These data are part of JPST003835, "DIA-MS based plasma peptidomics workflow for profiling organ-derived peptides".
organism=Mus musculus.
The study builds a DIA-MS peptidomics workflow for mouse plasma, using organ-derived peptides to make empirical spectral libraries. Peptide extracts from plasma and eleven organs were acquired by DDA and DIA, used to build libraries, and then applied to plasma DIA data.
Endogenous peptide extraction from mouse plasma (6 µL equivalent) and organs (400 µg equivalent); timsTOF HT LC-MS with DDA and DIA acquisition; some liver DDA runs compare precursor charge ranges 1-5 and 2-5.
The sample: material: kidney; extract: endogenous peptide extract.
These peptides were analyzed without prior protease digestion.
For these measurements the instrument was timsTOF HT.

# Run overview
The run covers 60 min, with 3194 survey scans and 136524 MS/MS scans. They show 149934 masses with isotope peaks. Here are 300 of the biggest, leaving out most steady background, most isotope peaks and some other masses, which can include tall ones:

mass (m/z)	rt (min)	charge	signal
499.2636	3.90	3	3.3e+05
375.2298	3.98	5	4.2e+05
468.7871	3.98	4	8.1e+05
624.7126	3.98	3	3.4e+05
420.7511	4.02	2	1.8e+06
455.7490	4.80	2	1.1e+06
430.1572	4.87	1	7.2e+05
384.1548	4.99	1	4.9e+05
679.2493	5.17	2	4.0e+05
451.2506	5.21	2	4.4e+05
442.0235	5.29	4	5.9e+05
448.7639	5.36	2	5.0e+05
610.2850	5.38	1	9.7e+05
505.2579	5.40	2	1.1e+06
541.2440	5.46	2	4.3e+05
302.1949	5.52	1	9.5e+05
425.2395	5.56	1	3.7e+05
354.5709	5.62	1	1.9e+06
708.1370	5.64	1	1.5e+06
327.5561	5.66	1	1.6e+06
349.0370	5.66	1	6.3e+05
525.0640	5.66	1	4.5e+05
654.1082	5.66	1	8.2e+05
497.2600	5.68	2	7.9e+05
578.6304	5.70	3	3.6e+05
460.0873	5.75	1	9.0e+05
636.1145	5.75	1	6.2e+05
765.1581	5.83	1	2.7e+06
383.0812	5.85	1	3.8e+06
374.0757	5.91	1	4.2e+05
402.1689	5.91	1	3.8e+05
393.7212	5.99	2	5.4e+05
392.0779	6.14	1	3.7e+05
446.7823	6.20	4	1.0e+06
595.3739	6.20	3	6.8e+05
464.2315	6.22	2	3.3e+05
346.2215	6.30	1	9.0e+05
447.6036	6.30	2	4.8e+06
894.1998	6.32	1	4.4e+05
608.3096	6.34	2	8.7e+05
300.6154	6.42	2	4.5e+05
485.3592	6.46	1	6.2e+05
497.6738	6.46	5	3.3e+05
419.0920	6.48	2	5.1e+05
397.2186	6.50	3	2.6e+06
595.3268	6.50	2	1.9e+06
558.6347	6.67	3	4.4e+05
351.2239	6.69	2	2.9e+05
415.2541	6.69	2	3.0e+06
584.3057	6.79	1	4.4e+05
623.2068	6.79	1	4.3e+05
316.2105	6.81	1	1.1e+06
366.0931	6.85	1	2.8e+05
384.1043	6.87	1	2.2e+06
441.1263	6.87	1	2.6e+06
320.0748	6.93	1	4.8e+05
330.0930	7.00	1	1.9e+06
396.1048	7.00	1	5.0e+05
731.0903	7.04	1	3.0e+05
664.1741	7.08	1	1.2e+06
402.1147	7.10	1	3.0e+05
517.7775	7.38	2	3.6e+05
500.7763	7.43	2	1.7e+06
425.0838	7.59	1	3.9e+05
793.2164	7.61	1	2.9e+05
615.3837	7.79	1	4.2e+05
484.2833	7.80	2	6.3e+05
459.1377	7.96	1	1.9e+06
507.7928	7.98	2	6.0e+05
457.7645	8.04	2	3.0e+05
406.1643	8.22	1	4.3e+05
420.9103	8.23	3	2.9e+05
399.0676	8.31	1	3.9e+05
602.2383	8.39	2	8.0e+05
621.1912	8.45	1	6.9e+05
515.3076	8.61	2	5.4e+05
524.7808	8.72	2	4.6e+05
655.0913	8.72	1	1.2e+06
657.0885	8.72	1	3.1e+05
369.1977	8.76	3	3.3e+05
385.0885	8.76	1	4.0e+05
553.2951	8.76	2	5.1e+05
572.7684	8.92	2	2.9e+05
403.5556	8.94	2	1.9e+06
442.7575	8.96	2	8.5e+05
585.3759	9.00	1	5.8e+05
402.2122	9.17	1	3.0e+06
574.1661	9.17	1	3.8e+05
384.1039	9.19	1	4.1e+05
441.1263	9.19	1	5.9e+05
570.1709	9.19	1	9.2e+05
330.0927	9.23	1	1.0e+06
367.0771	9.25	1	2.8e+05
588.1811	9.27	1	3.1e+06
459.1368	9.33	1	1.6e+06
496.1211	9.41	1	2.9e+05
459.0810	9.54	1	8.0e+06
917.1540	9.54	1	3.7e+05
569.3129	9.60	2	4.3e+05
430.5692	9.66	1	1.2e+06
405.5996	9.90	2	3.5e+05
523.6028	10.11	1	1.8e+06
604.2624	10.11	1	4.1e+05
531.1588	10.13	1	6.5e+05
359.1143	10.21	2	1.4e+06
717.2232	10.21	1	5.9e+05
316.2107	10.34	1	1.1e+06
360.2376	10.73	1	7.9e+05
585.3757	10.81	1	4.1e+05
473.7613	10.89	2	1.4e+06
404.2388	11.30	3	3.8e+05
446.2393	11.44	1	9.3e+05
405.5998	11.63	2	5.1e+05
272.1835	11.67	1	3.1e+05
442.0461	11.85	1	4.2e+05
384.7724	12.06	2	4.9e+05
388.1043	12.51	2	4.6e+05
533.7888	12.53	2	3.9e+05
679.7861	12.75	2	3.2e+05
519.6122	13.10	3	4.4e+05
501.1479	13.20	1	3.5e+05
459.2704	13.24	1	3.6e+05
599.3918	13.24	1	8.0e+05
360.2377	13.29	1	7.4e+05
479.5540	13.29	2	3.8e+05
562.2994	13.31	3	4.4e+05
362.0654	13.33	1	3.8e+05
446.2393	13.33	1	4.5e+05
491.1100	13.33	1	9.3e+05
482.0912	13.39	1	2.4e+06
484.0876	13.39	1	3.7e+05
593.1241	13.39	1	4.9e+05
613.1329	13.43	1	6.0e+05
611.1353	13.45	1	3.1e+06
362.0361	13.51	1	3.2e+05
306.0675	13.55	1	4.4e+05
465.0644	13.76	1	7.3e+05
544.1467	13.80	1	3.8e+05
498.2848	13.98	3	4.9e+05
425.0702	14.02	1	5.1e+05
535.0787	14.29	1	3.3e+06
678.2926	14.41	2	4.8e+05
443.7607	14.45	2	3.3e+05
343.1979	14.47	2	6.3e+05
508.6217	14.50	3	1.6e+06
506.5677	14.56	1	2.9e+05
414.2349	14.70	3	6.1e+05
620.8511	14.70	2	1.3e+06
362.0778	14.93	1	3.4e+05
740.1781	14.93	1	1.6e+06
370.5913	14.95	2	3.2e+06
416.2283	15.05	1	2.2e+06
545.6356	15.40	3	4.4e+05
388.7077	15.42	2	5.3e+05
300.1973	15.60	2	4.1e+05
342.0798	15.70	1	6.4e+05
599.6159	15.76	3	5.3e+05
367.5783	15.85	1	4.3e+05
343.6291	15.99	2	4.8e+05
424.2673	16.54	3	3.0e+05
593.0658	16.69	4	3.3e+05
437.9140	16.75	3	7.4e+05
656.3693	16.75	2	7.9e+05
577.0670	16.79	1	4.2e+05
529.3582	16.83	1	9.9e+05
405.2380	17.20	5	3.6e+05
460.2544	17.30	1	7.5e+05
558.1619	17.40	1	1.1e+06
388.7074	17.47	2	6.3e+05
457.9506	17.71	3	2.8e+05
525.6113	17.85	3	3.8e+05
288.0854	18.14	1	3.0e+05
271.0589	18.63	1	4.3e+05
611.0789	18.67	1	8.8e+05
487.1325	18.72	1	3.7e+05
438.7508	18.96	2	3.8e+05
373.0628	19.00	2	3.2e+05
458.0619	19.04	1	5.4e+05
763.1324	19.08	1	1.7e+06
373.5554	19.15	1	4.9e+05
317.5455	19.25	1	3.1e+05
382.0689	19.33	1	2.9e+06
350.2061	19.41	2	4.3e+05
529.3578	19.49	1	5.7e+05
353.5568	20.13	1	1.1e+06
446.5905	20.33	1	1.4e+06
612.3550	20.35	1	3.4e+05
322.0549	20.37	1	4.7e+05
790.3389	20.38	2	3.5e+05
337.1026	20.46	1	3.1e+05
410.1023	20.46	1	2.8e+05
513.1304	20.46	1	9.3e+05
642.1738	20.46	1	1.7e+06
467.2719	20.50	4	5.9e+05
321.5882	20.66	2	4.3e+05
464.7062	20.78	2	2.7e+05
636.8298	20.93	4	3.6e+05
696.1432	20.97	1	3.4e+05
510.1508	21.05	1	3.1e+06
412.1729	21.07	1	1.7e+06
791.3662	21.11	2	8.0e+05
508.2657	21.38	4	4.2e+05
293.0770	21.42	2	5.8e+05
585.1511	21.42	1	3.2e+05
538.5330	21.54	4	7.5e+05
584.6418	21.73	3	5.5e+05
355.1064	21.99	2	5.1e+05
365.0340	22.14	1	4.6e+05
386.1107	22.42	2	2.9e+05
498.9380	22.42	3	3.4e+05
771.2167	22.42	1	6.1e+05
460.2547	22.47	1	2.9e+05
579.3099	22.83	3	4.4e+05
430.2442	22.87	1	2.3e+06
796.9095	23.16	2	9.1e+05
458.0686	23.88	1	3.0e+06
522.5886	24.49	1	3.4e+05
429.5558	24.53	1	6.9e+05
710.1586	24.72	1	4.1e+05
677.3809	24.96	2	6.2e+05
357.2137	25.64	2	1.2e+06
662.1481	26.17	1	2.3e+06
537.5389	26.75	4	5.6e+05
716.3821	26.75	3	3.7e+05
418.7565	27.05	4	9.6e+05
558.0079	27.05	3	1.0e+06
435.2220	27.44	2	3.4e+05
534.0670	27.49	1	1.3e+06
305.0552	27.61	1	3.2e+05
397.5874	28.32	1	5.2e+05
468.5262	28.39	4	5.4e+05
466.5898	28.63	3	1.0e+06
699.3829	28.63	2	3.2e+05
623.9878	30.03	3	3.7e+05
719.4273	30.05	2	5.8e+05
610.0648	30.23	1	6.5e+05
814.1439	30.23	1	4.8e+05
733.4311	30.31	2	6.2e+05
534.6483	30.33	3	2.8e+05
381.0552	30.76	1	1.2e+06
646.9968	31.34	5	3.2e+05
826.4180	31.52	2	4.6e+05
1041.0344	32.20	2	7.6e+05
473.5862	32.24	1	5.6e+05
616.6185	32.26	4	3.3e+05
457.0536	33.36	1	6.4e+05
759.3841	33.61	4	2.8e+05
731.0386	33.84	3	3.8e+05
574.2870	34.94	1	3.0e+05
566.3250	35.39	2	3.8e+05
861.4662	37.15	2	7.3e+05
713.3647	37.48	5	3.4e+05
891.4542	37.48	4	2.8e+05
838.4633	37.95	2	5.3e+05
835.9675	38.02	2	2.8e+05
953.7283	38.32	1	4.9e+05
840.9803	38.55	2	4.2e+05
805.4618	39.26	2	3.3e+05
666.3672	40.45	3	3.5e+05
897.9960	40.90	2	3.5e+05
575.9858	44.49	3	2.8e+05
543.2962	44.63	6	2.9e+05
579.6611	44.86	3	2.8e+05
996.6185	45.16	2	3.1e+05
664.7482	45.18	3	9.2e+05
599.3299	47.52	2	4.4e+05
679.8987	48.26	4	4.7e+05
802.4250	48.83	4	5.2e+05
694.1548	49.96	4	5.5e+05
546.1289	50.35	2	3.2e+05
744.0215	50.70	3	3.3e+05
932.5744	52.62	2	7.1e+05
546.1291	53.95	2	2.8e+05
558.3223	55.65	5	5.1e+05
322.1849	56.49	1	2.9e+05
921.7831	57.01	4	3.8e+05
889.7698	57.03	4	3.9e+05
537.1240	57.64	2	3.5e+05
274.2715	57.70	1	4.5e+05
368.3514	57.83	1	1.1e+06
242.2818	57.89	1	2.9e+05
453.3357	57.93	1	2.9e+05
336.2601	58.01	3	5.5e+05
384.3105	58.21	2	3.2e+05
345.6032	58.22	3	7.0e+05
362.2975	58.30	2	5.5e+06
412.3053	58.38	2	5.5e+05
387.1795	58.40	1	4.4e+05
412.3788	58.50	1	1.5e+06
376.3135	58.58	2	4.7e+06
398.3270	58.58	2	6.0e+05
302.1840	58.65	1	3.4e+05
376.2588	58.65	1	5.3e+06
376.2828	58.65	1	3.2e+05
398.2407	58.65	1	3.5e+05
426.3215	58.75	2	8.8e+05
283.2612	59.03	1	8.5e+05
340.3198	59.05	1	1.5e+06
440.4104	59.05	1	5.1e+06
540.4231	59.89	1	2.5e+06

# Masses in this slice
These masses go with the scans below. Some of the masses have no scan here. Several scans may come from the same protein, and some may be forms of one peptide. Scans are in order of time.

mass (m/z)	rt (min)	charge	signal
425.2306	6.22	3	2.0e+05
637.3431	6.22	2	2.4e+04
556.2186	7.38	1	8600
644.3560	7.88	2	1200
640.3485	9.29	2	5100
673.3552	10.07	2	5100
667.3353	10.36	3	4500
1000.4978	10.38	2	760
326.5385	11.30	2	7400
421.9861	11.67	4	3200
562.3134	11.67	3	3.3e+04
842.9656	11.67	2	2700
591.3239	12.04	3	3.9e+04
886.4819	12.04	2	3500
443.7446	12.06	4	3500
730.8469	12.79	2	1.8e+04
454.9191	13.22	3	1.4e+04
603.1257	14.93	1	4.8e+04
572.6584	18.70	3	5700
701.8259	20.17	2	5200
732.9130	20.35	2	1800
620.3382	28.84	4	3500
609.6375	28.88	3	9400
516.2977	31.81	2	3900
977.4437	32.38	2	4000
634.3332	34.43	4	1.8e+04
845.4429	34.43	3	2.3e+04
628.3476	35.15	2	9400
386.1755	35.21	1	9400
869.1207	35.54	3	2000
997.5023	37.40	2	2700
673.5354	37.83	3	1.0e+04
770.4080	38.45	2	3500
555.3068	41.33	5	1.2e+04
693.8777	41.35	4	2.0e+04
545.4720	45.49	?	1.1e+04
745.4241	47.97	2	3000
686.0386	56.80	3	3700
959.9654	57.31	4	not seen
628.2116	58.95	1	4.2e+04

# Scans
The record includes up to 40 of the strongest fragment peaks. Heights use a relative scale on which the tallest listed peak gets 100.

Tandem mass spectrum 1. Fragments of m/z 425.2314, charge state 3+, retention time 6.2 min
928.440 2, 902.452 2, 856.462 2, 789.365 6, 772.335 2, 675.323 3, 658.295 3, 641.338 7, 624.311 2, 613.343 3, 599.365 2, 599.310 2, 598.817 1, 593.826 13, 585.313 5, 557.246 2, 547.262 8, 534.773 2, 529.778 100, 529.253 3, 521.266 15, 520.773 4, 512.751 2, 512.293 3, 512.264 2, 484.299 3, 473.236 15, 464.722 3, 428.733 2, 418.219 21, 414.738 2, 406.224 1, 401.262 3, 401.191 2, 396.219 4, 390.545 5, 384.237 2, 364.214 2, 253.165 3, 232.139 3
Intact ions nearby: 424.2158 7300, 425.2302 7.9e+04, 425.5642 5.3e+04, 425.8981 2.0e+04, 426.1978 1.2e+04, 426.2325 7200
What each peak is: 232.139 (y_2), 364.214 (b_6(2+)), 384.237 (internal LRN), 396.219 (y_9(3+)), 401.191 (y_3-NH3), 418.219 (y_3), 428.733 (b_7(2+)), 464.722 (y_7-NH3(2+)), 473.236 (y_7(2+)), 512.293 (internal LRNQ), 520.773 (y_8-H2O(2+)), 521.266 (y_8-NH3(2+)), 529.253 (y_4-H2O), 529.778 (y_8(2+)), 547.262 (y_4), 585.313 (y_9-NH3(2+)), 593.826 (y_9(2+)), 599.365 (b_5), 658.295 (y_5-NH3), 675.323 (y_5), 772.335 (y_6-NH3), 789.365 (y_6), 856.462 (b_7), 928.440 (y_7-NH3)
Candidates:
- SKLRNQEWGR, 0.99
Protein: Acyl-coenzyme A synthetase ACSM5, mitochondrial (Acsm5, Q8BGA8)

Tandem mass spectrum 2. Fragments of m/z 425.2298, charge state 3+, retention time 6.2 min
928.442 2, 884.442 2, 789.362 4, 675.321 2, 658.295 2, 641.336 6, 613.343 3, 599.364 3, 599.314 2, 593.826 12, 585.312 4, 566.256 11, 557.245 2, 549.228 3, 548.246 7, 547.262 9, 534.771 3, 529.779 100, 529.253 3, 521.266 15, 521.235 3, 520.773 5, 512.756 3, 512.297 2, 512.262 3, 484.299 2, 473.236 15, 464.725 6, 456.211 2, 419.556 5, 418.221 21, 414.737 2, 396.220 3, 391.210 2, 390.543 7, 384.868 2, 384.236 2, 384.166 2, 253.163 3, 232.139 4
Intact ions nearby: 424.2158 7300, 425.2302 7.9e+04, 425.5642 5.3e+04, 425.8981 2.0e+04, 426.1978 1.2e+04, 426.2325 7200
Same precursor as scan 1 and at about the same time. Recurring here: that scan's y_3, y_4, y_5, y_6, y_7(2+), y_8(2+), y_9(2+) and y_9(3+).
What each peak is: 232.139 (y_2), 384.236 (internal LRN), 396.220 (y_9(3+)), 418.221 (y_3), 419.556 (parent-NH3(3+)), 464.725 (y_7-NH3(2+)), 473.236 (y_7(2+)), 512.297 (internal LRNQ), 520.773 (y_8-H2O(2+)), 521.266 (y_8-NH3(2+)), 529.253 (y_4-H2O), 529.779 (y_8(2+)), 547.262 (y_4), 585.312 (y_9-NH3(2+)), 593.826 (y_9(2+)), 599.364 (b_5), 658.295 (y_5-NH3), 675.321 (y_5), 789.362 (y_6), 928.442 (y_7-NH3)
Candidates:
- SKLRNQEWGR, 0.99
Protein: Acyl-coenzyme A synthetase ACSM5, mitochondrial (Acsm5, Q8BGA8)

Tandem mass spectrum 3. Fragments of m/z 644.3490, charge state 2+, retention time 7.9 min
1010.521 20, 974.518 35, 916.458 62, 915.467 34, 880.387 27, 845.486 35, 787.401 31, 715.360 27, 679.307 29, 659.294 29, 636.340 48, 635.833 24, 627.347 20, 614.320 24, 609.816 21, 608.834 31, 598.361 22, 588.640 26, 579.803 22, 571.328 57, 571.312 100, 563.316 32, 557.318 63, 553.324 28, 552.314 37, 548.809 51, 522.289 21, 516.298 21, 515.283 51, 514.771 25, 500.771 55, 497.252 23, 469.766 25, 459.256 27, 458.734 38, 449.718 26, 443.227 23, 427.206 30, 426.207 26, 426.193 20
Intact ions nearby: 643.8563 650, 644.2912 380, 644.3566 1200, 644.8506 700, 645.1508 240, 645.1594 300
What each peak is: 426.193 (b_4-NH3), 443.227 (b_4), 449.718 (b_8-NH3(2+)), 514.771 (b_9(2+)), 571.312 (b_10(2+)), 608.834 (y_10(2+)), 635.833 (parent-NH3(2+)), 659.294 (b_6), 787.401 (b_7), 845.486 (y_7), 915.467 (b_8), 974.518 (y_8), 1010.521 (b_9-H2O)
Candidates:
- ANKETDKQILQ, 0.99
Protein: Unconventional myosin-VI (Myo6, Q64331)

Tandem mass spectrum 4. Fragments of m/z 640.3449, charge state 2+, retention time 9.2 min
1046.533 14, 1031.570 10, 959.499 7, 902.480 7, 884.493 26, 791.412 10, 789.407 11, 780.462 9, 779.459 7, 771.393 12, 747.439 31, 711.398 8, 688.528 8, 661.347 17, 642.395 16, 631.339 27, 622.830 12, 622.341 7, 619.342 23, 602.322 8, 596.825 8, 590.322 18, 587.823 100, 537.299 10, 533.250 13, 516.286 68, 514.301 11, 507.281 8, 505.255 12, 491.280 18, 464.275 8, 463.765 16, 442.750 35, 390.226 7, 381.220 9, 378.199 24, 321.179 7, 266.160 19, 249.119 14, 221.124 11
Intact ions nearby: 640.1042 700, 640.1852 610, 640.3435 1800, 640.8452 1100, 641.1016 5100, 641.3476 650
What each peak is: 221.124 (a_2), 249.119 (b_2), 266.160 (internal HK), 321.179 (y_3), 378.199 (y_4), 442.750 (y_8(2+)), 491.280 (y_5), 505.255 (a_4), 507.281 (y_9-H2O(2+)), 516.286 (y_9(2+)), 533.250 (b_4), 587.823 (b_10(2+)), 602.322 (y_6-NH3), 619.342 (y_6), 631.339 (parent-H2O(2+)), 661.347 (b_5), 747.439 (y_7), 771.393 (b_6-H2O), 789.407 (b_6), 884.493 (y_8), 902.480 (b_7), 959.499 (b_8), 1031.570 (y_9), 1046.533 (b_9)
Candidates:
- TFFHKQLGSKS, 0.99
Protein: Acyl-coenzyme A thioesterase 2, mitochondrial (Acot2, Q9QYR9)

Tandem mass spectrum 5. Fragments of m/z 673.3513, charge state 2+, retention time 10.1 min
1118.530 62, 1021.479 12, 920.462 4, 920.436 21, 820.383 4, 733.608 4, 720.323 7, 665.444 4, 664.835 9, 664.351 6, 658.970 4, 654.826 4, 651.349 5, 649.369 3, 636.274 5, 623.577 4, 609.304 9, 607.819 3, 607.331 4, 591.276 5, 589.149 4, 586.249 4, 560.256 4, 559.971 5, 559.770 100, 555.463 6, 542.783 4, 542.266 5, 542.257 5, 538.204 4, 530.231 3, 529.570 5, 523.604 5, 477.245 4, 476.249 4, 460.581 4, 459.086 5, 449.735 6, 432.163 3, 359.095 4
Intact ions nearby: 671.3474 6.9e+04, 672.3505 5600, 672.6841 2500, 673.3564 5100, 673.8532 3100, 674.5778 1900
What each peak is: 476.249 (y_4), 559.770 (y_10(2+)), 591.276 (y_5), 609.304 (y_11(2+)), 664.351 (parent-H2O(2+)), 664.835 (parent-NH3(2+)), 720.323 (y_6), 920.436 (y_8), 1021.479 (y_9), 1118.530 (y_10)
Candidates:
- KVPTTVEDRVSD, 0.99
Protein: Golgi reassembly-stacking protein 2 (Gorasp2, Q99JX3)

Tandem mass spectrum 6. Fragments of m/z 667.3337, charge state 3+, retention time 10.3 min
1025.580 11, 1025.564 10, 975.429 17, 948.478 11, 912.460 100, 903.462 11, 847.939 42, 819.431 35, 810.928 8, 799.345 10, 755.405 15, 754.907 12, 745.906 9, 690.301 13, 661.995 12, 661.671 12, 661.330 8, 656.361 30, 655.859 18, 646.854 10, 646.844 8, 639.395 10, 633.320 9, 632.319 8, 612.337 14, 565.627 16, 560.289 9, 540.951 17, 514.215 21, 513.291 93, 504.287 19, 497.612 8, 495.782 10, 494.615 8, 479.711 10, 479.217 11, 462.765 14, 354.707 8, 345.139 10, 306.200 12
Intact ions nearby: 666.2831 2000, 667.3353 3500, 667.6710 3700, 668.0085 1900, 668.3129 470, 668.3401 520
What each peak is: 345.139 (y_4-H2O), 354.707 (b_7-H2O(2+)), 462.765 (b_9(2+)), 504.287 (b_10-H2O(2+)), 513.291 (b_10(2+)), 514.215 (internal PTEGE), 612.337 (b_12(2+)), 639.395 (b_6), 646.854 (b_13-H2O(2+)), 655.859 (b_13(2+)), 661.330 (parent-H2O(3+)), 690.301 (y_7), 745.906 (b_15-H2O(2+)), 754.907 (b_15(2+)), 755.405 (b_15(2+) M+1), 819.431 (b_16(2+)), 847.939 (b_17(2+)), 903.462 (b_18-H2O(2+)), 912.460 (b_18(2+)), 975.429 (y_10), 1025.580 (b_10)
Candidates:
- RKPASVSPTTPTSPTEGEAS, 0.90
Protein: Cytoplasmic dynein 1 light intermediate chain 1 (Dync1li1, Q8R1Q8)

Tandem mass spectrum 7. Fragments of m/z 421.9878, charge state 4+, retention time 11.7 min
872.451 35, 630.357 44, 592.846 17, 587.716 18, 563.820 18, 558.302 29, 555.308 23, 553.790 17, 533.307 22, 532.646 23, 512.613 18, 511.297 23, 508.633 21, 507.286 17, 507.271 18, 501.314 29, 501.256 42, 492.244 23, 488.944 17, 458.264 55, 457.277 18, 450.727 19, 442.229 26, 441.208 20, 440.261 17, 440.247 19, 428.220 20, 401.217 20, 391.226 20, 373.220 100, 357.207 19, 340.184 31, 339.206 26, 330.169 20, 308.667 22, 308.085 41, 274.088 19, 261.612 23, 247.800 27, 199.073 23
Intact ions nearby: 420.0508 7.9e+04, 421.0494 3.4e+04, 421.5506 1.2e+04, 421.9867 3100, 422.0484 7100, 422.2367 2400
What each peak is: 199.073 (b_2-H2O), 373.220 (y_3), 428.220 (y_7-NH3(2+)), 440.247 (b_4-H2O), 458.264 (b_4), 492.244 (y_8-H2O(2+)), 501.256 (y_8(2+)), 501.314 (y_4), 511.297 (internal EKPR), 630.357 (y_5), 872.451 (y_7)
Candidates:
- TDKLIIENQEKPRT, 0.90
Protein: LYR motif-containing protein 4 (Lyrm4, Q8K215)

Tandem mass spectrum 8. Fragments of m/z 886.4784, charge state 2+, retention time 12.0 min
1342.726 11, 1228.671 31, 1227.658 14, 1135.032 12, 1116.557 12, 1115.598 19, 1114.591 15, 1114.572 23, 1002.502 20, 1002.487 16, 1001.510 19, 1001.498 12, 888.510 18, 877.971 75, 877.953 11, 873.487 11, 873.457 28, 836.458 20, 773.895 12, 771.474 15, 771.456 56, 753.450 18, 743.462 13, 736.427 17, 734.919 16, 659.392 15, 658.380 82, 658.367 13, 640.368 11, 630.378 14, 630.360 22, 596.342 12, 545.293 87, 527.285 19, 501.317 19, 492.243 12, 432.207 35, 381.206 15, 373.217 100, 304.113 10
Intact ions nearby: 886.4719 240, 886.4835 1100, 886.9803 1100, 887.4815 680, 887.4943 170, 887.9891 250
Relative to scan 7, this peptide measures about 87.02 Da heavier. Shared peaks include that scan's y_3, y_4 and y_5. Moved by the same mass: that scan's b_4 to 545.293 (b_5 here).
What each peak is: 304.113 (b_3), 373.217 (y_3), 432.207 (b_4), 492.243 (y_8-H2O(2+)), 501.317 (y_4), 527.285 (b_5-H2O), 545.293 (b_5), 630.360 (y_5), 630.378 (a_6), 640.368 (b_6-H2O), 658.380 (b_6), 734.919 (y_12(2+)), 743.462 (a_7), 753.450 (b_7-H2O), 771.456 (b_7), 877.971 (parent-NH3(2+)), 1001.498 (y_8), 1114.591 (y_9), 1115.598 (y_9 M+1), 1227.658 (y_10)
Candidates:
- STDKLIIENQEKPRT, 0.99
Protein: LYR motif-containing protein 4 (Lyrm4, Q8K215)

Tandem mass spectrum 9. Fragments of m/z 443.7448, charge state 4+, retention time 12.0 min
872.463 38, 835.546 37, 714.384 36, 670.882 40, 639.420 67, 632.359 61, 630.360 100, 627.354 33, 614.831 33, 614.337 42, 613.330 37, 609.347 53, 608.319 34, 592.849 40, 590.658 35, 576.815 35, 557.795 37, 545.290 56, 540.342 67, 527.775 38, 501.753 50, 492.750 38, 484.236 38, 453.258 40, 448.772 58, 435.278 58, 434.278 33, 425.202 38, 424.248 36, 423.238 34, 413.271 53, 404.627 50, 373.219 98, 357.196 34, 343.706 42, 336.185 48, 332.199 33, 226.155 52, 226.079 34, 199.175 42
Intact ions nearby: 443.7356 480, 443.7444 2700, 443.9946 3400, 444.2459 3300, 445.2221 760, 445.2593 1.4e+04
The same neutral mass as scan 8, in a different charge state and at about the same time. Shared peaks include scan 8's b_5, y_3 and y_5.
What each peak is: 373.219 (y_3), 492.750 (y_8-NH3(2+)), 545.290 (b_5), 557.795 (y_9(2+)), 613.330 (y_5-NH3), 614.337 (y_10(2+)), 630.360 (y_5), 670.882 (y_11(2+)), 872.463 (y_7)
Candidates:
- STDKLIIENQEKPRT, 0.90
Protein: LYR motif-containing protein 4 (Lyrm4, Q8K215)

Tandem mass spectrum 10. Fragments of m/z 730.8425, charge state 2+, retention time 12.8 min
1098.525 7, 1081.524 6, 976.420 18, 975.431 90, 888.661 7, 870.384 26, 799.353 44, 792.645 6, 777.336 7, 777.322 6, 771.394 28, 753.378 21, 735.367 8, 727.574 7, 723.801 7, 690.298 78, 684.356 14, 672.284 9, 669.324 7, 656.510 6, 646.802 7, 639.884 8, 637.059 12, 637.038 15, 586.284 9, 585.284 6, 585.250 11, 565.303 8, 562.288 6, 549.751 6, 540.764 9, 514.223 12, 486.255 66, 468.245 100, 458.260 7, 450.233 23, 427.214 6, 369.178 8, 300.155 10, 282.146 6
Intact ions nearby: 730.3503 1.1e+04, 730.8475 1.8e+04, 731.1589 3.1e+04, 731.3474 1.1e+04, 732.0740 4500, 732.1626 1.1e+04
What each peak is: 282.146 (internal PTT-H2O), 300.155 (internal PTT), 458.260 (a_5), 468.245 (b_5-H2O), 486.255 (b_5), 565.303 (b_6-H2O), 585.250 (internal PTEGEA), 585.284 (internal PTTPTS), 672.284 (y_7-H2O), 684.356 (b_7), 690.298 (y_7), 753.378 (b_8-H2O), 771.394 (b_8), 777.322 (y_8), 975.431 (y_10), 1098.525 (b_11)
Candidates:
- VSPTTPTSPTEGEAS, 0.90
Protein: Cytoplasmic dynein 1 light intermediate chain 1 (Dync1li1, Q8R1Q8)

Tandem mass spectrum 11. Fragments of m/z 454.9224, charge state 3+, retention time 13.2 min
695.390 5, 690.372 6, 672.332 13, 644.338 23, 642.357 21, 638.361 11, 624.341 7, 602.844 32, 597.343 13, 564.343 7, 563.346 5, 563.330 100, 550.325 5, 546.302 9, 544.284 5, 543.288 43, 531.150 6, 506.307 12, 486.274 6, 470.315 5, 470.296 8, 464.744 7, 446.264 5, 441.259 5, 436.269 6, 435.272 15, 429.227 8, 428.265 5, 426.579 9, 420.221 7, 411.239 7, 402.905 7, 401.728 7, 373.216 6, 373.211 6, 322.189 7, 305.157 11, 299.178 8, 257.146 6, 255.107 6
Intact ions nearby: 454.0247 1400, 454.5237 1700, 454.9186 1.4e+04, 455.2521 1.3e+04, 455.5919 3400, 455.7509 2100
What each peak is: 305.157 (y_2-NH3), 322.189 (y_2), 401.728 (y_7-H2O(2+)), 411.239 (b_4-NH3), 420.221 (b_8-H2O(2+)), 428.265 (b_4), 429.227 (b_8(2+)), 435.272 (y_3), 464.744 (b_9(2+)), 506.307 (y_4), 543.288 (b_5), 546.302 (y_9(2+)), 563.330 (y_5), 602.844 (y_10(2+)), 638.361 (y_11(2+)), 644.338 (a_6), 672.332 (b_6)
Candidates:
- SALRDEKGALFR, 0.99
Protein: Acyl-coenzyme A thioesterase 2, mitochondrial (Acot2, Q9QYR9)

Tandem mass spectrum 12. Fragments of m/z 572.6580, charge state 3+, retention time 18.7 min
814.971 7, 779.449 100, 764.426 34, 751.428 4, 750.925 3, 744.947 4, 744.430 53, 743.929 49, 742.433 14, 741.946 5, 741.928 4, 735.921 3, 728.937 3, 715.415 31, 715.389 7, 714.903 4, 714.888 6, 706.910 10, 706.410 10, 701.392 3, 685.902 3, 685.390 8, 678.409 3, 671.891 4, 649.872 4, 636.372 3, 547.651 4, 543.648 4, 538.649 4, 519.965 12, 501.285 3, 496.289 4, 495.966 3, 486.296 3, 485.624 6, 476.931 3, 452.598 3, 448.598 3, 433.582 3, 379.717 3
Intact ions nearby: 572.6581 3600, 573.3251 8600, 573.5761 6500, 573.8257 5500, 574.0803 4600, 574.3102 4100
What each peak is: 496.289 (y_14(3+)), 519.965 (y_15(3+)), 543.648 (y_16(3+)), 706.410 (y_13-H2O(2+)), 706.910 (y_13-NH3(2+)), 714.888 (b_14(2+)), 715.389 (b_14(2+) M+1), 715.415 (y_13(2+)), 743.929 (y_14(2+)), 744.430 (y_14(2+) M+1), 764.426 (b_15(2+)), 779.449 (y_15(2+)), 814.971 (y_16(2+))
Candidates:
- SAAGPSRFGLKRAEVLG, 0.90

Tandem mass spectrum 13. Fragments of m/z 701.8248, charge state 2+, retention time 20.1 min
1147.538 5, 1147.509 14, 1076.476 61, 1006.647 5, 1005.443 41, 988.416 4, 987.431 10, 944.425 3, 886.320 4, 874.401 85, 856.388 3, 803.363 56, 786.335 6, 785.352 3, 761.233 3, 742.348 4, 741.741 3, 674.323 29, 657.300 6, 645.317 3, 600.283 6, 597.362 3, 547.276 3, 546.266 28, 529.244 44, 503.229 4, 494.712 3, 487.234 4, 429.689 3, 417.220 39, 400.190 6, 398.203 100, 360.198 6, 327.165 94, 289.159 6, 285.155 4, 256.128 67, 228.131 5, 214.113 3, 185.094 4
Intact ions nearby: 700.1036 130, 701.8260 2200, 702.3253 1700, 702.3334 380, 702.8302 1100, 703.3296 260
What each peak is: 185.094 (b_2), 228.131 (a_3), 256.128 (b_3), 285.155 (internal AAAA), 289.159 (y_2), 327.165 (b_4), 360.198 (y_3), 398.203 (b_5), 400.190 (y_4-NH3), 417.220 (y_4), 494.712 (y_9-NH3(2+)), 503.229 (y_9(2+)), 529.244 (b_6), 546.266 (y_5), 600.283 (b_7), 657.300 (y_6-NH3), 674.323 (y_6), 785.352 (y_7-H2O), 786.335 (y_7-NH3), 803.363 (y_7), 856.388 (y_8-H2O), 874.401 (y_8), 987.431 (y_9-H2O), 988.416 (y_9-NH3), 1005.443 (y_9), 1076.476 (y_10), 1147.509 (y_11)
Candidates:
- (ac)-AAAAAMAEQEGARN, 0.99
Protein: Golgi to ER traffic protein 4 homolog (Get4, Q9D1H7)

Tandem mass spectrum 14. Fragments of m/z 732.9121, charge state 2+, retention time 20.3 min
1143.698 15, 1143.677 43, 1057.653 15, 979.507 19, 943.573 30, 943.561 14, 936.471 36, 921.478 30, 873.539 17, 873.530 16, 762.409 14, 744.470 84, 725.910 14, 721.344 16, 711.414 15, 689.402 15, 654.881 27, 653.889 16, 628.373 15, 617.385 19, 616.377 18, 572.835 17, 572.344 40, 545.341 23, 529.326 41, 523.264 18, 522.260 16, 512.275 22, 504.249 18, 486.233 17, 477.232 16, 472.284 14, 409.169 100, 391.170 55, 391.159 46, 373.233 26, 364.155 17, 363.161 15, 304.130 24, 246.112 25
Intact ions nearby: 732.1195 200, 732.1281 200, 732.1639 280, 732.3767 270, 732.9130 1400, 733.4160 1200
What each peak is: 304.130 (b_3-H2O), 391.159 (b_4-H2O), 409.169 (b_4), 472.284 (y_9(2+)), 504.249 (b_5-H2O), 522.260 (b_5), 545.341 (y_5), 572.344 (y_11(2+)), 616.377 (y_6), 653.889 (y_12(2+)), 689.402 (y_13(2+)), 721.344 (b_7), 744.470 (y_7), 943.573 (y_9), 1143.677 (y_11)
Candidates:
- SAYSIAQKAGTIVR, 0.99
Protein: 3'(2'),5'-bisphosphate nucleotidase 1 (Bpnt1, Q9Z0S1)

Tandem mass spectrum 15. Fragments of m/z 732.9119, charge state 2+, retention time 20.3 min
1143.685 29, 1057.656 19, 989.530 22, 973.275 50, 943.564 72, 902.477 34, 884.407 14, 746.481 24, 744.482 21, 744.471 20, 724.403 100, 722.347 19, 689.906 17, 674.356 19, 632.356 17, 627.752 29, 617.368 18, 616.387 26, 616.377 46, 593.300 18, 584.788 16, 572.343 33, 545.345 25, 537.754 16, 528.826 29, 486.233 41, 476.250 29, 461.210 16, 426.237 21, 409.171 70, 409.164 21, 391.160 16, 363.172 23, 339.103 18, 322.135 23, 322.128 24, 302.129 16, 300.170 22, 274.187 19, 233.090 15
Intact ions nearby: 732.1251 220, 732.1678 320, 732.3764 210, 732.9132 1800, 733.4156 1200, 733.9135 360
The same precursor as scan 14 and at about the same time. Recurring here: that scan's b_4, y_5, y_6, y_7, y_9, y_11 and y_11(2+).
What each peak is: 274.187 (y_2), 322.135 (b_3), 391.160 (b_4-H2O), 409.171 (b_4), 528.826 (y_10(2+)), 545.345 (y_5), 572.343 (y_11(2+)), 593.300 (b_6), 616.377 (y_6), 724.403 (parent-NH3(2+)), 744.471 (y_7), 902.477 (b_9-H2O), 943.564 (y_9), 1143.685 (y_11)
Candidates:
- SAYSIAQKAGTIVR, 0.99
Protein: 3'(2'),5'-bisphosphate nucleotidase 1 (Bpnt1, Q9Z0S1)

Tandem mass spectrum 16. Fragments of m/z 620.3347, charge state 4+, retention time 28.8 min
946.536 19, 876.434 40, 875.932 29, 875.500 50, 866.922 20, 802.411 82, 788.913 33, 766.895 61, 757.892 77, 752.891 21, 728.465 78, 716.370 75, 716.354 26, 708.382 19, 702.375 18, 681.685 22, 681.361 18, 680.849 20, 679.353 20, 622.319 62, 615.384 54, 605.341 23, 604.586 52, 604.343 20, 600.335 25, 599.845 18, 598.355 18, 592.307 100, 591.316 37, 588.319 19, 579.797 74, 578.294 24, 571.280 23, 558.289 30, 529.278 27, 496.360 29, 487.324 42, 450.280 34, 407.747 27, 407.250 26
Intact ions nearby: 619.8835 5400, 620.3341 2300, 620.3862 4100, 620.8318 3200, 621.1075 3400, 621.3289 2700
What each peak is: 487.324 (y_4), 598.355 (y_5-NH3), 615.384 (y_5), 680.849 (b_12(2+)), 716.370 (b_13(2+)), 728.465 (y_6), 757.892 (b_14-H2O(2+)), 766.895 (b_14(2+)), 802.411 (b_15(2+)), 866.922 (b_16-H2O(2+)), 875.500 (y_7), 875.932 (b_16(2+)), 876.434 (b_16(2+) M+1), 946.536 (y_8)
Candidates:
- SAIESRQARPTYATAM(ox)LQNLLK, 0.90
Protein: Unconventional myosin-VI (Myo6, Q64331)

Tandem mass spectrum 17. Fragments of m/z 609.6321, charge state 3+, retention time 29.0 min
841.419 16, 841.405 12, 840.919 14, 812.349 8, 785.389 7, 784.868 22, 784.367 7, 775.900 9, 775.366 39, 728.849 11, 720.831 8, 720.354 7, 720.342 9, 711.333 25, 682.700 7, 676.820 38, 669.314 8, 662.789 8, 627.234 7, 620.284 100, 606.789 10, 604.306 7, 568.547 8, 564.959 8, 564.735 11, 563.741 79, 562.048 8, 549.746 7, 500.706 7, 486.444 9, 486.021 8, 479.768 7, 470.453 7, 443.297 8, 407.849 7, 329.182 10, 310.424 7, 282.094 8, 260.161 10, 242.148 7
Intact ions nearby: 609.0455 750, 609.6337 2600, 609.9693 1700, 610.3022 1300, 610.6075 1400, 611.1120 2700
What each peak is: 242.148 (y_2-H2O), 260.161 (y_2), 329.182 (internal LSQ), 563.741 (b_10(2+)), 620.284 (b_11(2+)), 676.820 (b_12(2+)), 711.333 (b_13-H2O(2+)), 720.342 (b_13(2+)), 775.366 (b_14-H2O(2+)), 784.367 (b_14(2+)), 840.919 (b_15(2+)), 841.419 (b_15(2+) M+1)
Candidates:
- MTSHHFEGAQILSQLQ, 0.90
Protein: Unconventional myosin-VI (Myo6, Q64331)

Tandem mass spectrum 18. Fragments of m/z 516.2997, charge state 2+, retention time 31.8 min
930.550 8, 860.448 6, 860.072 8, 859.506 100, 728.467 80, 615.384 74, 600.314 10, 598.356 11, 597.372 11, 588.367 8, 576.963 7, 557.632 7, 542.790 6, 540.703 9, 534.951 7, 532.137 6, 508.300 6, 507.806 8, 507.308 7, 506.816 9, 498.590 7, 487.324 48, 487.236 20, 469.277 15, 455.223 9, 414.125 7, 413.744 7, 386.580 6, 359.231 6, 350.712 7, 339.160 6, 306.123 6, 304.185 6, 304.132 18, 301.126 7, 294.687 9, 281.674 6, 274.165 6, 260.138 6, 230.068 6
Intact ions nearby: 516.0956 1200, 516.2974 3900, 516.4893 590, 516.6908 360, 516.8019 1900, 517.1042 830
Relative to scan 16, this peptide measures about 1446.72 Da lighter. Recurring here: scan 16's y_4, y_5 and y_6.
What each peak is: 304.132 (b_3), 469.277 (internal LQNL), 487.236 (internal MLQN), 487.324 (y_4), 598.356 (y_5-NH3), 615.384 (y_5), 728.467 (y_6), 859.506 (y_7), 930.550 (y_8)
Candidates:
- TAMLQNLLK, 0.99
Protein: Unconventional myosin-VI (Myo6, Q64331)

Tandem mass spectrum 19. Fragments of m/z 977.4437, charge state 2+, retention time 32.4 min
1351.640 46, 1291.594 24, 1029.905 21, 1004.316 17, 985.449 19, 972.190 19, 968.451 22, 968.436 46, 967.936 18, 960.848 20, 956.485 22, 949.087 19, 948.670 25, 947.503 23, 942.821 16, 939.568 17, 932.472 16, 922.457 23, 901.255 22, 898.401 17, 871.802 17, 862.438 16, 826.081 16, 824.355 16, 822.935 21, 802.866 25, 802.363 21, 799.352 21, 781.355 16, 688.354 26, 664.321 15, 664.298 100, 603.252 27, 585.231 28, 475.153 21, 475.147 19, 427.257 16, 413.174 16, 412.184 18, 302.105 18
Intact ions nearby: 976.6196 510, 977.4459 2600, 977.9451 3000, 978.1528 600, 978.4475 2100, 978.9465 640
What each peak is: 475.147 (b_4), 585.231 (b_5-H2O), 603.252 (b_5), 664.298 (y_6), 688.354 (internal PVWAPH), 781.355 (b_7-H2O), 799.352 (b_7), 802.363 (b_14(2+)), 802.866 (b_14(2+) M+1), 898.401 (y_8), 968.436 (parent-H2O(2+)), 985.449 (b_8), 1351.640 (y_12)
Candidates:
- (ac)-MEDGKPVWAPHPTDGFQ, 0.90
Protein: Unconventional myosin-VI (Myo6, Q64331)

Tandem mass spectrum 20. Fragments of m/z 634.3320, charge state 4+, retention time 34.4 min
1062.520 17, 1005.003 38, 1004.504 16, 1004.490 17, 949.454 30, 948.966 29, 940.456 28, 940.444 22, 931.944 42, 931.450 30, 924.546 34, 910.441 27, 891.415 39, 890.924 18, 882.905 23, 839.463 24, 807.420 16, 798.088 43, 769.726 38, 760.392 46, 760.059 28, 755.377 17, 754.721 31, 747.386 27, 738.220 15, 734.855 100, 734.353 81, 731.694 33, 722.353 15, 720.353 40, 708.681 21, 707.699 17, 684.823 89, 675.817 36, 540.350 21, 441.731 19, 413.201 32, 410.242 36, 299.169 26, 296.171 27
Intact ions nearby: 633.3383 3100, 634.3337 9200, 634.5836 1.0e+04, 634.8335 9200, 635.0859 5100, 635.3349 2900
What each peak is: 413.201 (internal VPES), 675.817 (b_11-H2O(2+)), 684.823 (b_11(2+)), 731.694 (b_19(3+)), 734.353 (b_12(2+)), 734.855 (b_12(2+) M+1), 747.386 (b_6), 890.924 (b_15(2+)), 910.441 (b_7), 931.450 (b_16-H2O(2+)), 931.944 (b_16-NH3(2+)), 940.456 (b_16(2+)), 1004.504 (b_17(2+)), 1005.003 (b_17(2+) M+1)
Candidates:
- ALRNYEYYASHVPESVKNALIP, 0.90
Protein: 3'(2'),5'-bisphosphate nucleotidase 1 (Bpnt1, Q9Z0S1)

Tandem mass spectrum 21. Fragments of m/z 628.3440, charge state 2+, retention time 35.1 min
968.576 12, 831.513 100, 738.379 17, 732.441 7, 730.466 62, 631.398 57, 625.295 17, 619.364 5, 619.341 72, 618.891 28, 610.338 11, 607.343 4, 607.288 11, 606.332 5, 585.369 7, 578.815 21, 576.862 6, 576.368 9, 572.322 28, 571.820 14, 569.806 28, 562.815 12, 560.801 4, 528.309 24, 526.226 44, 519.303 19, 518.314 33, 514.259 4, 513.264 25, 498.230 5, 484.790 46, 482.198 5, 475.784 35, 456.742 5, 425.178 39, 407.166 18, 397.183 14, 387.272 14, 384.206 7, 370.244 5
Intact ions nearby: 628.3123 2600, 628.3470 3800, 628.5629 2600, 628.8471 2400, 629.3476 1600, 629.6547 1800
What each peak is: 370.244 (y_3-NH3), 387.272 (y_3), 397.183 (a_4), 407.166 (b_4-H2O), 425.178 (b_4), 475.784 (y_8-H2O(2+)), 484.790 (y_8(2+)), 498.230 (a_5), 513.264 (b_9(2+)), 518.314 (y_4), 519.303 (y_9-H2O(2+)), 526.226 (b_5), 528.309 (y_9(2+)), 560.801 (b_10-H2O(2+)), 562.815 (y_10-H2O(2+)), 569.806 (b_10(2+)), 571.820 (y_10(2+)), 607.288 (b_6-H2O), 619.341 (parent-H2O(2+)), 625.295 (b_6), 631.398 (y_5), 730.466 (y_6), 738.379 (b_7), 831.513 (y_7), 968.576 (y_8)
Candidates:
- (ac)-ASSHTVLMRLV, 0.99
Protein: 3'(2'),5'-bisphosphate nucleotidase 1 (Bpnt1, Q9Z0S1)

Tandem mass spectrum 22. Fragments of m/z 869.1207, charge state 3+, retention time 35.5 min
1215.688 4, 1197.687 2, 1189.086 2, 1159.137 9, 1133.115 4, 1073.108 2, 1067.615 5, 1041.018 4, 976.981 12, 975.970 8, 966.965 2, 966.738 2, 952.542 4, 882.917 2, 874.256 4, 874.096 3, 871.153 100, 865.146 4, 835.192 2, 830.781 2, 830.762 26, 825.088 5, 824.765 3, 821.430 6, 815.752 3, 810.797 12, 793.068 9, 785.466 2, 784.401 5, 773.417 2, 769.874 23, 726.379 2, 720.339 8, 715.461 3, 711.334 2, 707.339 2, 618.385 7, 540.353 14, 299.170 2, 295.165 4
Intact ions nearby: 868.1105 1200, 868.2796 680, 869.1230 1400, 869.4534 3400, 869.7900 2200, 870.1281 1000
Against scan 20, the neutral mass is about 71.04 Da heavier. Shifted by that mass, divided by the ion's charge: that scan's b_11(2+) to 720.339 (b_12(2+) here), b_12(2+) to 769.874 (b_13(2+) here), b_16(2+) to 975.970 (b_17(2+) here).
What each peak is: 711.334 (b_12-H2O(2+)), 720.339 (b_12(2+)), 769.874 (b_13(2+)), 882.917 (b_15(2+)), 952.542 (y_9-H2O), 966.965 (b_17-H2O(2+)), 975.970 (b_17(2+)), 1067.615 (y_10), 1189.086 (b_21(2+))
Candidates:
- AALRNYEYYASHVPESVKNALIP, 0.60
Protein: 3'(2'),5'-bisphosphate nucleotidase 1 (Bpnt1, Q9Z0S1), if the peptide is right

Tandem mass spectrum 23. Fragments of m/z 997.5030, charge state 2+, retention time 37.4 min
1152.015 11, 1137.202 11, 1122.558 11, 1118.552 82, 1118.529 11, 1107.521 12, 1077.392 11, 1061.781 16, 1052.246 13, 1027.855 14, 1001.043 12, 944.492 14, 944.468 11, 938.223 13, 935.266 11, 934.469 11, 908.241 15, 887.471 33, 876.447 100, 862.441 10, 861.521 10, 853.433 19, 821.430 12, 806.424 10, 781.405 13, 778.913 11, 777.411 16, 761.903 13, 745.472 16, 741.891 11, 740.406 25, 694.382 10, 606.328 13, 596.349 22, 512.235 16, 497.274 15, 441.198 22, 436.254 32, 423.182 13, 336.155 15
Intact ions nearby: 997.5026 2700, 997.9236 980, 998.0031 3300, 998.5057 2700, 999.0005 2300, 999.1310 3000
What each peak is: 336.155 (y_3-H2O), 423.182 (y_4-H2O), 436.254 (internal PPGLA), 441.198 (y_4), 497.274 (b_5), 512.235 (y_5), 596.349 (b_6), 740.406 (b_8), 741.891 (b_16(2+)), 777.411 (b_17(2+)), 862.441 (b_19-H2O(2+)), 876.447 (y_9), 887.471 (b_9), 944.468 (b_20-NH3(2+)), 944.492 (b_10), 1107.521 (y_12), 1118.552 (b_12)
Candidates:
- (ac)-AAVGRVGSFGSSPPGLASTYA, 0.90
Protein: Cytoplasmic dynein 1 light intermediate chain 1 (Dync1li1, Q8R1Q8)

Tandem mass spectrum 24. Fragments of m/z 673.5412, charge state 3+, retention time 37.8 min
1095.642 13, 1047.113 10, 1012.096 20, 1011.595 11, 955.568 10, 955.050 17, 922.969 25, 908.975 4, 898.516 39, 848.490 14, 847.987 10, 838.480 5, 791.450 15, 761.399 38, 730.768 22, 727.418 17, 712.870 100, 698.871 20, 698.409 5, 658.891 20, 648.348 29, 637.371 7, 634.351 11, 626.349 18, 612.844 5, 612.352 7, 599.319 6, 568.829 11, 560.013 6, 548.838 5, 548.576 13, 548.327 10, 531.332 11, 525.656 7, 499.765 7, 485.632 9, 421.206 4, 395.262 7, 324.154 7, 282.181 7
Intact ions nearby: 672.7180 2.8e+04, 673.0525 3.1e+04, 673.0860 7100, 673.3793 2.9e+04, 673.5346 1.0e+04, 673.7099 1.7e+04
What each peak is: no assignments
Candidates: no confident match

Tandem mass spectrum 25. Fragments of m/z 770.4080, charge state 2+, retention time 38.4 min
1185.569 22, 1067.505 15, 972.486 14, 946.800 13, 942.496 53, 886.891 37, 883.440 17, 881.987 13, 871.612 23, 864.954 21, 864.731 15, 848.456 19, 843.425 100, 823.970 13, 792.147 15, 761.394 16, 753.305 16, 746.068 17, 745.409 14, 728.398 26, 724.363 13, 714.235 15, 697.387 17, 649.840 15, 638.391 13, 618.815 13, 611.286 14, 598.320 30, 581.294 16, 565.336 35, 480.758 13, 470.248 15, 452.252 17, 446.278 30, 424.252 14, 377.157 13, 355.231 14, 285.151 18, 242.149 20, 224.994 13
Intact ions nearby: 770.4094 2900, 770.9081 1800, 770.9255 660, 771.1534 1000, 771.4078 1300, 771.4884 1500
What each peak is: 242.149 (b_3), 355.231 (b_4), 446.278 (internal KFGL), 452.252 (b_5-NH3), 565.336 (y_5), 581.294 (b_6-NH3), 598.320 (b_6), 649.840 (y_11(2+)), 697.387 (b_7), 728.398 (y_6), 761.394 (parent-H2O(2+)), 843.425 (y_7), 942.496 (y_8), 1185.569 (y_10)
Candidates:
- ALGLNEVDYKFGLT, 0.90
Protein: Unconventional myosin-VI (Myo6, Q64331)

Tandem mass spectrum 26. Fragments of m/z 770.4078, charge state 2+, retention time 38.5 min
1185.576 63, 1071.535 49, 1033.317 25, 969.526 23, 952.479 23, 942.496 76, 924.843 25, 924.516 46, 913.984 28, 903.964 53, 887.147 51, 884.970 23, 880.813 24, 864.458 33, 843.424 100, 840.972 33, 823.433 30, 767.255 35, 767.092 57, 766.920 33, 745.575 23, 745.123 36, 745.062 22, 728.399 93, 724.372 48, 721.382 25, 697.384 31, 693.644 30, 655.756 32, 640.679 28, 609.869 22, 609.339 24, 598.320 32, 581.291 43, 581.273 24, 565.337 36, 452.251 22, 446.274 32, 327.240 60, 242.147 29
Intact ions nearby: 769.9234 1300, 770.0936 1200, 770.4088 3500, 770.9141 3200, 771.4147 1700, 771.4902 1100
Same precursor as scan 25 and at about the same time. The peaks in common include scan 25's b_3, b_6, b_7, y_5, y_6, y_7, y_8 and y_10.
What each peak is: 242.147 (b_3), 446.274 (internal KFGL), 452.251 (b_5-NH3), 565.337 (y_5), 581.291 (b_6-NH3), 598.320 (b_6), 697.384 (b_7), 728.399 (y_6), 843.424 (y_7), 942.496 (y_8), 1071.535 (y_9), 1185.576 (y_10)
Candidates:
- ALGLNEVDYKFGLT, 0.99
Protein: Unconventional myosin-VI (Myo6, Q64331)

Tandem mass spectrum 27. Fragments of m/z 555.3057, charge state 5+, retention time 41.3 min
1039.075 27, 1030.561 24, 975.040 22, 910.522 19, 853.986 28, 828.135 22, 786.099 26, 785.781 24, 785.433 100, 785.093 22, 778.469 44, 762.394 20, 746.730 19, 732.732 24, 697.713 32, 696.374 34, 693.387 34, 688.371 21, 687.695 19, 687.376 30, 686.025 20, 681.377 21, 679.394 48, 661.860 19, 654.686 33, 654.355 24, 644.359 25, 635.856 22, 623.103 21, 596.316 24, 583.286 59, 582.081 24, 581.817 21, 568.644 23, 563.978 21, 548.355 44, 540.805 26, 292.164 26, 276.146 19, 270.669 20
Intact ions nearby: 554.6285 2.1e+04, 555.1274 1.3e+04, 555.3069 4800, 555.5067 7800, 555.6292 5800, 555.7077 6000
What each peak is: 548.355 (y_4), 583.286 (b_5), 679.394 (y_5), 696.374 (b_6), 778.469 (y_6), 785.093 (y_18(3+)), 853.986 (y_13(2+)), 910.522 (y_14(2+)), 975.040 (y_15(2+)), 1030.561 (y_16-NH3(2+)), 1039.075 (y_16(2+))
Candidates:
- GAYKYIQELWRKKQSDVMRFLL, 0.90
Protein: Large ribosomal subunit protein eL15 (Rpl15, Q9CZM2)

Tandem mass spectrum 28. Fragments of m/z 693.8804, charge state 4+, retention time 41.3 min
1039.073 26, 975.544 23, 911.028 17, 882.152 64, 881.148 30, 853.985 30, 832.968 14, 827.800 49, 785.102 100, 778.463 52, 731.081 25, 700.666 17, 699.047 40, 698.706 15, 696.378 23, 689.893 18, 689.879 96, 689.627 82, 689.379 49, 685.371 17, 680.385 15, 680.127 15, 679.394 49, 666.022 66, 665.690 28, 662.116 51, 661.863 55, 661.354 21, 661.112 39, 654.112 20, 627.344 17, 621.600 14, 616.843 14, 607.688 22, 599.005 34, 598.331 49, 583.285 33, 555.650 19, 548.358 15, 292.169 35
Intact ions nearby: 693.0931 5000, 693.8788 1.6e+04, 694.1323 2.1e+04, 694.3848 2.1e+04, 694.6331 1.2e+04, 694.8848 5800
Same neutral mass as scan 27, in a different charge state and at about the same time. Shared peaks include that scan's b_5, b_6, y_4, y_5, y_6, y_13(2+), y_16(2+) and y_18(3+).
What each peak is: 548.358 (y_4), 555.650 (b_13(3+)), 583.285 (b_5), 598.331 (b_14(3+)), 627.344 (b_15(3+)), 661.863 (y_20(4+)), 662.116 (y_20(4+) M+1), 665.690 (b_16(3+)), 679.394 (y_5), 689.379 (parent-H2O(4+)), 689.627 (parent-NH3(4+)), 689.879 (parent-NH3(4+) M+1), 696.378 (b_6), 698.706 (b_17(3+)), 778.463 (y_6), 785.102 (y_18(3+)), 827.800 (y_19(3+)), 832.968 (b_13(2+)), 853.985 (y_13(2+)), 881.148 (b_21(3+)), 882.152 (y_20(3+)), 1039.073 (y_16(2+))
Candidates:
- GAYKYIQELWRKKQSDVMRFLL, 0.99
Protein: Large ribosomal subunit protein eL15 (Rpl15, Q9CZM2)

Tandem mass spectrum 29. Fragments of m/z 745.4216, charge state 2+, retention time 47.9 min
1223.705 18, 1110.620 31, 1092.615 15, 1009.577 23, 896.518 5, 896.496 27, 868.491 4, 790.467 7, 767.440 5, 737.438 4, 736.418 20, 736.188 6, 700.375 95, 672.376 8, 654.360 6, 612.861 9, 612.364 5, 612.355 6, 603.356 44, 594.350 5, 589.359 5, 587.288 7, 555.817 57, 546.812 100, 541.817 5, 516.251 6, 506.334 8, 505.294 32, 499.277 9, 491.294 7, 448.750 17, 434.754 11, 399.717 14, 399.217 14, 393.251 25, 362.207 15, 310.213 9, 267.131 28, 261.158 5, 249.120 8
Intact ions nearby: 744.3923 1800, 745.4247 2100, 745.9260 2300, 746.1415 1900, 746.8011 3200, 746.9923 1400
What each peak is: 249.120 (y_2-H2O), 261.158 (internal LF), 267.131 (y_2), 310.213 (internal LPV), 362.207 (y_3-H2O), 399.217 (b_8(2+)), 399.717 (b_8(2+) M+1), 448.750 (b_9(2+)), 505.294 (b_10(2+)), 516.251 (b_5), 546.812 (b_11-H2O(2+)), 555.817 (b_11(2+)), 587.288 (b_6), 594.350 (y_5), 603.356 (b_12-H2O(2+)), 612.355 (b_12(2+)), 612.861 (b_12(2+) M+1), 672.376 (a_7), 700.375 (b_7), 736.418 (parent-H2O(2+)), 790.467 (y_7), 896.496 (b_9), 1009.577 (b_10), 1092.615 (b_11-H2O), 1110.620 (b_11), 1223.705 (b_12)
Candidates:
- SASNRALPVLTLFT, 0.99
Protein: Glutaredoxin-like protein C5orf63 homolog (Q9CWB7)

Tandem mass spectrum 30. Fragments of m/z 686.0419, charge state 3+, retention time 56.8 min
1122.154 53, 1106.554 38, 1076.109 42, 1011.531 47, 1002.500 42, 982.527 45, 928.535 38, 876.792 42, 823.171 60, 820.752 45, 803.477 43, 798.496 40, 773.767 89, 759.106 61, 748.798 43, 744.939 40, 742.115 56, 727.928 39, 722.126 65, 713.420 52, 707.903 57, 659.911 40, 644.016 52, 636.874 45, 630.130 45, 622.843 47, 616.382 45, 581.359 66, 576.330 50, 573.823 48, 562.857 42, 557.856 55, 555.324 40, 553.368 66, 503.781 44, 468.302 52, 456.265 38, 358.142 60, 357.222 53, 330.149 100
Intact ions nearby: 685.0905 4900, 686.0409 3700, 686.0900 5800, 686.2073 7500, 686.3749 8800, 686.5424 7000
What each peak is: no assignments
Candidates: none found

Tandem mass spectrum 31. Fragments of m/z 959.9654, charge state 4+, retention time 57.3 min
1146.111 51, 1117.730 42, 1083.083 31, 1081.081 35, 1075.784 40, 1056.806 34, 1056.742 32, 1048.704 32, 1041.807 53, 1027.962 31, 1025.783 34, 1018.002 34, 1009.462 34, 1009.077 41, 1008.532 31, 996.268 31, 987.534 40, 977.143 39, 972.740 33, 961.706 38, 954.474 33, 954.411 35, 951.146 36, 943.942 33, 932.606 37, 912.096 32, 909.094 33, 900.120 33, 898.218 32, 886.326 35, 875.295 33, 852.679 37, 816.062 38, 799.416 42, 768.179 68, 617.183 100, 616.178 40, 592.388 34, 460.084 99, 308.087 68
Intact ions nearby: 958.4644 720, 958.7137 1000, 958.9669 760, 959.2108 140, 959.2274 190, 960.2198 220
What each peak is: no assignments
Candidates: no confident match

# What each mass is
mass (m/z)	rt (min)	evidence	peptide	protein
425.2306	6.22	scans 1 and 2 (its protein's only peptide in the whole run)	SKLRNQEWGR	Acsm5 (rests on one peptide)
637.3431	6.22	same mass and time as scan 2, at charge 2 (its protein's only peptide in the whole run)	SKLRNQEWGR	Acsm5 (rests on one peptide)
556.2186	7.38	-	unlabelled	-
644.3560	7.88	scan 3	ANKETDKQILQ	Myo6
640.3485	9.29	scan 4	TFFHKQLGSKS	Acot2
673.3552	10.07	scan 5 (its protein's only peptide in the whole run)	KVPTTVEDRVSD	Gorasp2 (rests on one peptide)
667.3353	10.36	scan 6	RKPASVSPTTPTSPTEGEAS	Dync1li1
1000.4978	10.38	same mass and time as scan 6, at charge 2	RKPASVSPTTPTSPTEGEAS	Dync1li1
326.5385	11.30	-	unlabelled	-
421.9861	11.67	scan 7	TDKLIIENQEKPRT	Lyrm4
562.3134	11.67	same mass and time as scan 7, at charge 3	TDKLIIENQEKPRT	Lyrm4
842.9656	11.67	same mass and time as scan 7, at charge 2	TDKLIIENQEKPRT	Lyrm4
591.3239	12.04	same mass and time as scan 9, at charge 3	STDKLIIENQEKPRT	Lyrm4
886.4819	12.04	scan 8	STDKLIIENQEKPRT	Lyrm4
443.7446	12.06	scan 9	STDKLIIENQEKPRT	Lyrm4
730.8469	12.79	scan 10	VSPTTPTSPTEGEAS	Dync1li1
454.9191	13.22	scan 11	SALRDEKGALFR	Acot2
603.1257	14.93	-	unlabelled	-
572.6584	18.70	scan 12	SAAGPSRFGLKRAEVLG	-
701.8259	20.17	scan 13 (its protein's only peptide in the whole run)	(ac)-AAAAAMAEQEGARN	Get4 (rests on one peptide)
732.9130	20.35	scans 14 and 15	SAYSIAQKAGTIVR	Bpnt1
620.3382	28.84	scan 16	SAIESRQARPTYATAM(ox)LQNLLK	Myo6
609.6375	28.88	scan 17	MTSHHFEGAQILSQLQ	Myo6
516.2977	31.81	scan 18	TAMLQNLLK	Myo6
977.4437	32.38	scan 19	(ac)-MEDGKPVWAPHPTDGFQ	Myo6
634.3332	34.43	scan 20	ALRNYEYYASHVPESVKNALIP	Bpnt1
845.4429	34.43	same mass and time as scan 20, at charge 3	ALRNYEYYASHVPESVKNALIP	Bpnt1
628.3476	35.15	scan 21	(ac)-ASSHTVLMRLV	Bpnt1
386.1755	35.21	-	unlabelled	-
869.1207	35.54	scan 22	AALRNYEYYASHVPESVKNALIP (uncertain)	Bpnt1, if the peptide is right
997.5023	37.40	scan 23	(ac)-AAVGRVGSFGSSPPGLASTYA	Dync1li1
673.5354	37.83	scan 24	unlabelled	-
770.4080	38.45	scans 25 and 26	ALGLNEVDYKFGLT	Myo6
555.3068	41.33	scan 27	GAYKYIQELWRKKQSDVMRFLL	Rpl15
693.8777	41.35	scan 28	GAYKYIQELWRKKQSDVMRFLL	Rpl15
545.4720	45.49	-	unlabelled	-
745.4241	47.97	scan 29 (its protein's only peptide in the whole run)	SASNRALPVLTLFT	Glutaredoxin-like protein C5orf63 homolog (Q9CWB7) (rests on one peptide)
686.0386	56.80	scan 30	unlabelled	-
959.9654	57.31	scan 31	unlabelled	-
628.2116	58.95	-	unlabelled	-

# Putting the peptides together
- Scans 3, 16, 17, 18, 19, 25 and 26: 6 peptides of Unconventional myosin-VI (Myo6, Q64331). These scans cover residues 1-17, 283-293, 675-690, 741-754 and 1241-1262 of its 1262 residues.
- Scans 4 and 11: 2 peptides of Acyl-coenzyme A thioesterase 2, mitochondrial (Acot2, Q9QYR9). These scans cover residues 77-88 and 443-453 of its 453 residues.
- Scans 6, 10 and 23: 3 peptides of Cytoplasmic dynein 1 light intermediate chain 1 (Dync1li1, Q8R1Q8). These scans cover residues 2-22 and 504-523 of its 523 residues.
- Scans 7, 8 and 9: 2 peptides of LYR motif-containing protein 4 (Lyrm4, Q8K215). These scans cover residues 77-91 of its 91 residues.
- Scans 14, 15, 20 and 21: 3 peptides of 3'(2'),5'-bisphosphate nucleotidase 1 (Bpnt1, Q9Z0S1). These scans cover residues 2-12, 14-27 and 287-308 of its 308 residues. Scan 22 may belong here too.